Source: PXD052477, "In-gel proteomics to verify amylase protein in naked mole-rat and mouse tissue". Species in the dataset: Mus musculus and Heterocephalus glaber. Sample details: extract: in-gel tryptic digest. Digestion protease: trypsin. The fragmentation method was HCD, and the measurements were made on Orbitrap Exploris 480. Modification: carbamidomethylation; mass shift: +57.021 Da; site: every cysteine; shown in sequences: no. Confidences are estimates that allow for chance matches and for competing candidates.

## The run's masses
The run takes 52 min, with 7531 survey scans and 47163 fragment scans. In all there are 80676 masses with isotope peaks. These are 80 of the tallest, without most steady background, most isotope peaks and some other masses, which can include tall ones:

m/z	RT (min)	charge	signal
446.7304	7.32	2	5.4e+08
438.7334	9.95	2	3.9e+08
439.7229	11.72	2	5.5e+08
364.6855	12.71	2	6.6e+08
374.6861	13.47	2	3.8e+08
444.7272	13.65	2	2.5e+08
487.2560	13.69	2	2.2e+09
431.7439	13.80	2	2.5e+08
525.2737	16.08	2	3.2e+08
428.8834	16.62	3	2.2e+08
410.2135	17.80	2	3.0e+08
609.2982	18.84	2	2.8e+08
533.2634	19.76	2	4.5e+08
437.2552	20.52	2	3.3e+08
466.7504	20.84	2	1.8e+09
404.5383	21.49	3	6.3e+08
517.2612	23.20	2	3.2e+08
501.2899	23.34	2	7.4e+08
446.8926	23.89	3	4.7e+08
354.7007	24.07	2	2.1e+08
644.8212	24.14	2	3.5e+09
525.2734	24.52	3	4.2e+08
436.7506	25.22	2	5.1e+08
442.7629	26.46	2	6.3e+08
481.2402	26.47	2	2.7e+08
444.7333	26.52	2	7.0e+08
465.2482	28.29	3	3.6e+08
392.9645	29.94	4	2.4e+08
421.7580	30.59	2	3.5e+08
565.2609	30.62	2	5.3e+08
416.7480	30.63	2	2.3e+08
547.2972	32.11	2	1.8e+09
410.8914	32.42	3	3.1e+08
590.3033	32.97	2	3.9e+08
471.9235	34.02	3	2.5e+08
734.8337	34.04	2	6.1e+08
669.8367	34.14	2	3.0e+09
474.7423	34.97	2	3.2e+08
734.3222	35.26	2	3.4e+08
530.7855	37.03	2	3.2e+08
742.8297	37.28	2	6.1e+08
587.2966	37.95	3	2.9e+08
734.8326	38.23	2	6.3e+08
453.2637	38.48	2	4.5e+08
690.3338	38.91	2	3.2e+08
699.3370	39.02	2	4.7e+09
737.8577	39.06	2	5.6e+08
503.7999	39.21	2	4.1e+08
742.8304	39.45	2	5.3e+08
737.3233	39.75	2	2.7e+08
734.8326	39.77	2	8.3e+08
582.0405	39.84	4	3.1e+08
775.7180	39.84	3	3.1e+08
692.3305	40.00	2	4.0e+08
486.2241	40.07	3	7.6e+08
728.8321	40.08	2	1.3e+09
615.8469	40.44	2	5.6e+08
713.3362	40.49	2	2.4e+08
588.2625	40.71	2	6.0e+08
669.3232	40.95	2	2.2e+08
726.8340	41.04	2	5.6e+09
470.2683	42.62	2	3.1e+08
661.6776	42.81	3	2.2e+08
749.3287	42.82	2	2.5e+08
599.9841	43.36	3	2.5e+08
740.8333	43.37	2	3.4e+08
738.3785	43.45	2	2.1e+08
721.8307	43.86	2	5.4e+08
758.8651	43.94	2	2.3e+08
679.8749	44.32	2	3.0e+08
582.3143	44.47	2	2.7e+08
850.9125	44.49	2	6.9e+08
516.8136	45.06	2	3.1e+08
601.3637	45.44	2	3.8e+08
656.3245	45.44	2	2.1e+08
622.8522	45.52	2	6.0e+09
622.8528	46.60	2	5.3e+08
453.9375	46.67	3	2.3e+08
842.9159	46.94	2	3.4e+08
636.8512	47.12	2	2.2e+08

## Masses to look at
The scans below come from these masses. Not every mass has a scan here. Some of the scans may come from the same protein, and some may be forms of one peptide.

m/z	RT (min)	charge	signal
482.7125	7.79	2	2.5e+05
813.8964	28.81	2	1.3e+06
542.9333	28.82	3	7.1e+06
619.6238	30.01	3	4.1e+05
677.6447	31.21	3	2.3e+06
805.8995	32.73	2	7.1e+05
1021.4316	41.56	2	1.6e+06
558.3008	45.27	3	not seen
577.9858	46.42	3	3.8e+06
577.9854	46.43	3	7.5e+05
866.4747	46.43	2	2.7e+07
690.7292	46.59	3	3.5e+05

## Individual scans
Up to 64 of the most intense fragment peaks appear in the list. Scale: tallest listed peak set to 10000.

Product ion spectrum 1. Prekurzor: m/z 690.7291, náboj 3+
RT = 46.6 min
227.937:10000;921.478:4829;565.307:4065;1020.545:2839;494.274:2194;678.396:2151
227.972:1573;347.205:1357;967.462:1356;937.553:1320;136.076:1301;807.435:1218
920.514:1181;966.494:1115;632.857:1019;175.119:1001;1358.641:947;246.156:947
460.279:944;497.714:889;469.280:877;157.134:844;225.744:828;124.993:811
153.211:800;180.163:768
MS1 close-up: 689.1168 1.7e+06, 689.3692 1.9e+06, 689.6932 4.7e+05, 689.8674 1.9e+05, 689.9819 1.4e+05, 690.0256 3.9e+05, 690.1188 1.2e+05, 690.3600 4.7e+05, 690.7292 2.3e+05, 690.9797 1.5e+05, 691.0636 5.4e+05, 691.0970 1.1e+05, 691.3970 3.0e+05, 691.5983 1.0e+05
Interpretation: LPKVIGNQSLVNELAFTAR [0.99]
Protein: Delta(3,5)-Delta(2,4)-dienoyl-CoA isomerase, mitochondrial (ECH1, A0A0P6JFN3, Heterocephalus glaber)
Matched peaks: 175.119 is y(1) +R | 246.156 is y(2) +A | 347.205 is y(3) +T | 494.274 is y(4) +F | 565.307 is y(5) +A | 678.396 is y(6) +L | 807.435 is y(7) +E | 921.478 is y(8) +N | 1020.545 is y(9) +V | 937.553 is b(9) | 469.280 is b(9)^2+ | 920.514 is b(9)-NH3 | 460.279 is b(9)-H2O^2+

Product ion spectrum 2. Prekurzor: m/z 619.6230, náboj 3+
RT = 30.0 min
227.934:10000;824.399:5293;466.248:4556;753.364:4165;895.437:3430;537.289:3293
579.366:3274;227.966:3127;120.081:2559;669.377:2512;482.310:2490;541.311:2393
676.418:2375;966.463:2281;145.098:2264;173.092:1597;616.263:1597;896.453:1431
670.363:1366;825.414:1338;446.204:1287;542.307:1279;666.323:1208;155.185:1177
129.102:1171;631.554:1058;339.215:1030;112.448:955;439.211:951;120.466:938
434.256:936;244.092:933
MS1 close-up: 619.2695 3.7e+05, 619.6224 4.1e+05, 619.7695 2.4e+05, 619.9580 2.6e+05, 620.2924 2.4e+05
Interpretation: TAQDEAFQAAASEAPGHR [0.99]
Protein: Delta(3,5)-Delta(2,4)-dienoyl-CoA isomerase, mitochondrial (ECH1, A0A0P6JFN3, Heterocephalus glaber)
Matched peaks: 466.248 is y(4) | 537.289 is y(5) +A | 666.323 is y(6) +E | 753.364 is y(7) +S | 824.399 is y(8) +A | 895.437 is y(9) +A | 966.463 is y(10) +A | 173.092 is b(2) +TA | 616.263 is b(6) | 439.211 is y(9)-H2O^2+ | 145.098 is a(2) | 244.092 is int(QD) | 120.081 is imm(F)

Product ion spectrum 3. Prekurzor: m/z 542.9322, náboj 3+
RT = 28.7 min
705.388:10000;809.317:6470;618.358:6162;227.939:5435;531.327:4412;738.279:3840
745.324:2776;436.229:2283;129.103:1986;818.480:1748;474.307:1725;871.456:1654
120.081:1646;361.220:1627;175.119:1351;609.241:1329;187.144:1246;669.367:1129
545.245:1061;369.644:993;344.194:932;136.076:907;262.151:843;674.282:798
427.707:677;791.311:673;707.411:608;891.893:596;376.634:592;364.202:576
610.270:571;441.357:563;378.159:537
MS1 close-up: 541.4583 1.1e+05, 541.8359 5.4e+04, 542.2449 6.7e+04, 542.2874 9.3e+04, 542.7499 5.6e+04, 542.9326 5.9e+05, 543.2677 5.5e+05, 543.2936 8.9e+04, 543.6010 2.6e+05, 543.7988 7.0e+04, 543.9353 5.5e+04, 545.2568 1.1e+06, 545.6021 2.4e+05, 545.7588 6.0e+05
Interpretation: KM[Oxidation]M[Oxidation]ADEALSSGLVSR [0.99]
Protein: Delta(3,5)-Delta(2,4)-dienoyl-CoA isomerase, mitochondrial (ECH1, A0A0P6JFN3, Heterocephalus glaber)
Matched peaks: 175.119 is y(1) +R | 262.151 is y(2) +S | 361.220 is y(3) +V | 474.307 is y(4) +L | 531.327 is y(5) +G | 618.358 is y(6) +S | 705.388 is y(7) +S | 818.480 is y(8) +L | 609.241 is b(5) | 738.279 is b(6) +E | 369.644 is b(6)^2+ | 809.317 is b(7) +A | 344.194 is y(3)-NH3 | 674.282 is b(6)-CH4SO | 745.324 is b(7)-CH4SO | 791.311 is b(7)-H2O

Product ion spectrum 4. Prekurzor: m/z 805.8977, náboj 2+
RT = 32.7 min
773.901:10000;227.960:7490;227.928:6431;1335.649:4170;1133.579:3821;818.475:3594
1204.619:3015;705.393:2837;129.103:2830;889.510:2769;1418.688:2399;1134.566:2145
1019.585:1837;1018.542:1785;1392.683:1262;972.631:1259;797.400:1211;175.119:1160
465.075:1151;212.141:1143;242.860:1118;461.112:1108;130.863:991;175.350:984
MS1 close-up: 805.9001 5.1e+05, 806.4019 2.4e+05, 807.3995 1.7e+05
Relative to scan 3, this peptide measures about 15.99 Da lighter. The peaks in common include scan 3's y(1), y(7) and y(8).
Interpretation: KM[Oxidation]MADEALSSGLVSR [0.95]; else KMM[Oxidation]ADEALSSGLVSR [0.05]
Localization is not certain.
Protein: Delta(3,5)-Delta(2,4)-dienoyl-CoA isomerase, mitochondrial (ECH1, A0A0P6JFN3, Heterocephalus glaber)
Matched peaks for the leading candidate: 175.119 is y(1) +R | 705.393 is y(7) | 818.475 is y(8) +L | 889.510 is y(9) +A | 1018.542 is y(10) +E | 1133.579 is y(11) +D | 1204.619 is y(12) +A | 1335.649 is y(13) +M | 1418.688 is y(14)-CH4SO | 212.141 is b(2)-CH4SO | 773.901 is p-CH4SO^2+

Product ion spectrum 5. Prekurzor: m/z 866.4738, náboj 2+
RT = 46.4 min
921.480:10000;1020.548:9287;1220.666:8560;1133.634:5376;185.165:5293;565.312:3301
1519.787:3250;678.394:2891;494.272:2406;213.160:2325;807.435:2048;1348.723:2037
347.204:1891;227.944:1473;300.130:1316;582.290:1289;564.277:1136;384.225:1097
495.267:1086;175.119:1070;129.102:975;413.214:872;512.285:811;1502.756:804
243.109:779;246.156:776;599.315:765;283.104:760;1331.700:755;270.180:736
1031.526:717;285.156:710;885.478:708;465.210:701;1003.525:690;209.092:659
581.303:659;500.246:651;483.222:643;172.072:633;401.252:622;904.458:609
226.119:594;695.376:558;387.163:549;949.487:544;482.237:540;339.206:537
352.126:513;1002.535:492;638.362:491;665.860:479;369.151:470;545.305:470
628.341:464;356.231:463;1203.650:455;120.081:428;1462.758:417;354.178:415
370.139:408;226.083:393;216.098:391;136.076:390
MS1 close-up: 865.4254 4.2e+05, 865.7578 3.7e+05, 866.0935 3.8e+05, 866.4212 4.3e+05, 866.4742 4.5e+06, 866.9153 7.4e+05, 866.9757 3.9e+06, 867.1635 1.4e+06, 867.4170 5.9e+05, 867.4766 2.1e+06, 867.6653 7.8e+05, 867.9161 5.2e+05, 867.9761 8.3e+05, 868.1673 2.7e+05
Against scan 1, this peptide measures about 338.23 Da lighter. The peaks in common include scan 1's y(2), y(3), y(4), y(5), y(6), y(7), y(8) and y(9). Moved by the same mass: scan 1's b(9) to 599.315 (b(6) here).
Interpretation: VIGNQSLVNELAFTAR [0.99]
Protein: Delta(3,5)-Delta(2,4)-dienoyl-CoA isomerase, mitochondrial (ECH1, A0A0P6JFN3, Heterocephalus glaber)
Matched peaks: 175.119 is y(1) +R | 246.156 is y(2) +A | 347.204 is y(3) +T | 494.272 is y(4) +F | 565.312 is y(5) +A | 678.394 is y(6) +L | 807.435 is y(7) +E | 921.480 is y(8) +N | 1020.548 is y(9) +V | 1133.634 is y(10) +L | 1220.666 is y(11) +S | 1348.723 is y(12) +Q | 1462.758 is y(13) +N | 1519.787 is y(14) +G | 213.160 is b(2) +VI | 270.180 is b(3) +G | 384.225 is b(4) +N | 512.285 is b(5) +Q | 599.315 is b(6) +S | 904.458 is y(8)-NH3 | 1002.535 is y(9)-H2O | 1003.525 is y(9)-NH3 | 1331.700 is y(12)-NH3 | 665.860 is y(12)-H2O^2+ | 1502.756 is y(14)-NH3 | 581.303 is b(6)-H2O | 582.290 is b(6)-NH3 | 695.376 is b(7)-NH3 | 185.165 is a(2) | 356.231 is a(4) | 172.072 is int(GN) | 216.098 is int(QS) | 243.109 is int(NQ) | 285.156 is int(IGN) | 300.130 is int(GNQ) | 387.163 is int(GNQS) | 413.214 is int(IGNQ) | 120.081 is imm(F)

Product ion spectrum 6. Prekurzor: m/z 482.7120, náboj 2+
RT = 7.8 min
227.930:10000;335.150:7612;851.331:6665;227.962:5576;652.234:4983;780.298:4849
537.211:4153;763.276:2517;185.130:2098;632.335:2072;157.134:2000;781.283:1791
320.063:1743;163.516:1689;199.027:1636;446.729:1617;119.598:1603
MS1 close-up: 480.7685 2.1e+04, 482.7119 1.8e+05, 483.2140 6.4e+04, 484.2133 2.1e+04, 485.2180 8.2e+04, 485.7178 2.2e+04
Interpretation: IAQDSDCR [0.99]
Protein: Delta(3,5)-Delta(2,4)-dienoyl-CoA isomerase, mitochondrial (ECH1, A0A0P6JFN3, Heterocephalus glaber)
Matched peaks: 335.150 is y(2) +CR | 537.211 is y(4) +SD | 652.234 is y(5) +D | 780.298 is y(6) +Q | 851.331 is y(7) +A | 185.130 is b(2) +IA | 763.276 is y(6)-NH3 | 157.134 is a(2)

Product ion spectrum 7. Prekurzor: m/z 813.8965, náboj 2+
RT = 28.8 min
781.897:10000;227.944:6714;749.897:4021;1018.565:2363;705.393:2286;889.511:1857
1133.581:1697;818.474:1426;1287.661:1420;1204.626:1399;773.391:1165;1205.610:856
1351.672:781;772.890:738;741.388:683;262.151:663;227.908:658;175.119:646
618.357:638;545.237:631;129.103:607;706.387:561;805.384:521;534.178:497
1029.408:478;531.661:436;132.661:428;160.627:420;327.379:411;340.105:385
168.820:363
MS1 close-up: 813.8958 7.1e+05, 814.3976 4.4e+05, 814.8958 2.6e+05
Same neutral mass as scan 3, at another charge and at about the same time. Recurring here: that scan's y(1), y(2), y(6), y(7) and y(8).
Interpretation: KM[Oxidation]M[Oxidation]ADEALSSGLVSR [0.99]
Protein: Delta(3,5)-Delta(2,4)-dienoyl-CoA isomerase, mitochondrial (ECH1, A0A0P6JFN3, Heterocephalus glaber)
Matched peaks: 175.119 is y(1) +R | 262.151 is y(2) +S | 618.357 is y(6) | 705.393 is y(7) +S | 818.474 is y(8) +L | 889.511 is y(9) +A | 1018.565 is y(10) +E | 1133.581 is y(11) +D | 1204.626 is y(12) +A | 1351.672 is y(13) +M[Oxidation] | 1287.661 is y(13)-CH4SO | 545.237 is b(5)-CH4SO | 781.897 is p-CH4SO^2+ | 805.384 is p-NH3^2+

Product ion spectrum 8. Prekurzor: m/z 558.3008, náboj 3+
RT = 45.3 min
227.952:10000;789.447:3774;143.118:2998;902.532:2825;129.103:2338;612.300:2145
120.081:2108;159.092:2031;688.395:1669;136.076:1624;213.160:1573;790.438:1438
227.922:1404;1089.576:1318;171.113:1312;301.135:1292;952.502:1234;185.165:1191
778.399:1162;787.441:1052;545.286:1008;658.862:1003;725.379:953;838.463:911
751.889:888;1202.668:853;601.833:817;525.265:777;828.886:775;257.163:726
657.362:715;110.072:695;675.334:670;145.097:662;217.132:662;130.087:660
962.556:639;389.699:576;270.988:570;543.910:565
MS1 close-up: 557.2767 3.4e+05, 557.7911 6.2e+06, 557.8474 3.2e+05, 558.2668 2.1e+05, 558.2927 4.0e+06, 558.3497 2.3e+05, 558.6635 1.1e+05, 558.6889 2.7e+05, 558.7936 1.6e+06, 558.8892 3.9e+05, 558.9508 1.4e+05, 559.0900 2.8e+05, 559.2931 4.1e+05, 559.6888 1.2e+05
Interpretation: VAWNLHNLISSYQK [0.99]
Protein: Delta(3,5)-Delta(2,4)-dienoyl-CoA isomerase, mitochondrial (ECH1, A0A0P6JFN3, Heterocephalus glaber)
Matched peaks: 525.265 is y(4) | 612.300 is y(5) +S | 725.379 is y(6) +I | 838.463 is y(7) +L | 952.502 is y(8) +N | 1089.576 is y(9) +H | 545.286 is y(9)^2+ | 1202.668 is y(10) +L | 601.833 is y(10)^2+ | 658.862 is y(11)^2+ +N | 751.889 is y(12)^2+ +W | 171.113 is b(2) +VA | 129.103 is y(1)-H2O | 130.087 is y(1)-NH3 | 257.163 is y(2)-H2O | 778.399 is y(13)-H2O^2+ | 143.118 is a(2) | 110.072 is imm(H) | 136.076 is imm(Y) | 159.092 is imm(W)

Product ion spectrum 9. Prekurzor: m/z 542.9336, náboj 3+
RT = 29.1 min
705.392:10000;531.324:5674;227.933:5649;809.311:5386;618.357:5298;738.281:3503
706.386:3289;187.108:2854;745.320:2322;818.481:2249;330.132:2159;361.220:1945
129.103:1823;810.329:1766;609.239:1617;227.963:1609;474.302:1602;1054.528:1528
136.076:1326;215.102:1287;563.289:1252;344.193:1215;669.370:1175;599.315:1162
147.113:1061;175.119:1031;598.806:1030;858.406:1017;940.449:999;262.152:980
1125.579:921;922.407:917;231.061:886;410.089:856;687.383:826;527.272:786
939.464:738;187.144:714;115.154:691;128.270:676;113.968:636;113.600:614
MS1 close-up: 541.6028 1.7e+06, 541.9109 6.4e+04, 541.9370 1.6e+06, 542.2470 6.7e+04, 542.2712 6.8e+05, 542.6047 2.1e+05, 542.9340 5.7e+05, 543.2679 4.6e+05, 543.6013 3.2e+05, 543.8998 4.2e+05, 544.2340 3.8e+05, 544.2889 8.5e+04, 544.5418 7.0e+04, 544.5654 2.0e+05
Same neutral mass as scan 7, at another charge and at about the same time. The peaks in common include that scan's y(1), y(2), y(6), y(7) and y(8).
Interpretation: KM[Oxidation]M[Oxidation]ADEALSSGLVSR [0.99]
Protein: Delta(3,5)-Delta(2,4)-dienoyl-CoA isomerase, mitochondrial (ECH1, A0A0P6JFN3, Heterocephalus glaber)
Matched peaks: 175.119 is y(1) +R | 262.152 is y(2) +S | 361.220 is y(3) +V | 474.302 is y(4) +L | 531.324 is y(5) +G | 618.357 is y(6) +S | 705.392 is y(7) +S | 818.481 is y(8) +L | 609.239 is b(5) | 738.281 is b(6) +E | 809.311 is b(7) +A | 922.407 is b(8) +L | 344.193 is y(3)-NH3 | 687.383 is y(7)-H2O | 745.320 is b(7)-CH4SO | 858.406 is b(8)-CH4SO | 187.108 is int(VS)

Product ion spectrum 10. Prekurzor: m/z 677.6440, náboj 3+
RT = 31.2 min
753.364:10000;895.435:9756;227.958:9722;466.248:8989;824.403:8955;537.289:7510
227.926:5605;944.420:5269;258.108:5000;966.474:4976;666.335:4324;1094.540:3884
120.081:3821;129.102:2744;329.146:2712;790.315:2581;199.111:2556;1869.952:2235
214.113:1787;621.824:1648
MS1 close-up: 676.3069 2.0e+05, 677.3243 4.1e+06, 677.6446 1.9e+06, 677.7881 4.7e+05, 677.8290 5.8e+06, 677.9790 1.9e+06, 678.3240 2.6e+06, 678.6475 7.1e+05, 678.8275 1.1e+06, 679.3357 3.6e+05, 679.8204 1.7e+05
Relative to scan 2, the neutral mass is about 174.06 Da heavier. The peaks in common include scan 2's y(4), y(5), y(6), y(7), y(8), y(9) and y(10). Shifted by that mass: scan 2's b(6) to 790.315 (b(8) here).
Interpretation: SSTAQDEAFQAAASEAPGHR [0.90]
Protein: Delta(3,5)-Delta(2,4)-dienoyl-CoA isomerase, mitochondrial (ECH1, A0A0P6JFN3, Heterocephalus glaber)
Matched peaks: 466.248 is y(4) | 537.289 is y(5) +A | 666.335 is y(6) +E | 753.364 is y(7) +S | 824.403 is y(8) +A | 895.435 is y(9) +A | 966.474 is y(10) +A | 1094.540 is y(11) +Q | 790.315 is b(8) | 258.108 is b(3)-H2O | 329.146 is b(4)-H2O | 120.081 is imm(F)

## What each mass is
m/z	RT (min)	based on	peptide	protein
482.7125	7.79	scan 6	IAQDSDCR	ECH1
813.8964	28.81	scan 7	KM[Oxidation]M[Oxidation]ADEALSSGLVSR	ECH1
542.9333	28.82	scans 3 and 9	KM[Oxidation]M[Oxidation]ADEALSSGLVSR	ECH1
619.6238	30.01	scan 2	TAQDEAFQAAASEAPGHR	ECH1
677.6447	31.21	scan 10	SSTAQDEAFQAAASEAPGHR	ECH1
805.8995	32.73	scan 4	KM[Oxidation]MADEALSSGLVSR (site uncertain)	ECH1
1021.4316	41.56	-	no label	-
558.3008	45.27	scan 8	VAWNLHNLISSYQK	ECH1
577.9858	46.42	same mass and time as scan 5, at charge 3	VIGNQSLVNELAFTAR	ECH1
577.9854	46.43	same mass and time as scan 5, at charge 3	VIGNQSLVNELAFTAR	ECH1
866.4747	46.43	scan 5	VIGNQSLVNELAFTAR	ECH1
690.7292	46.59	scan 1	LPKVIGNQSLVNELAFTAR	ECH1

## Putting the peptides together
- Scans 1, 2, 3, 4, 5, 6, 7, 8, 9 and 10: 7 peptides of Delta(3,5)-Delta(2,4)-dienoyl-CoA isomerase, mitochondrial (ECH1, A0A0P6JFN3, Heterocephalus glaber). These scans cover residues 64-83, 125-132, 167-180 and 241-274 of its 357 residues.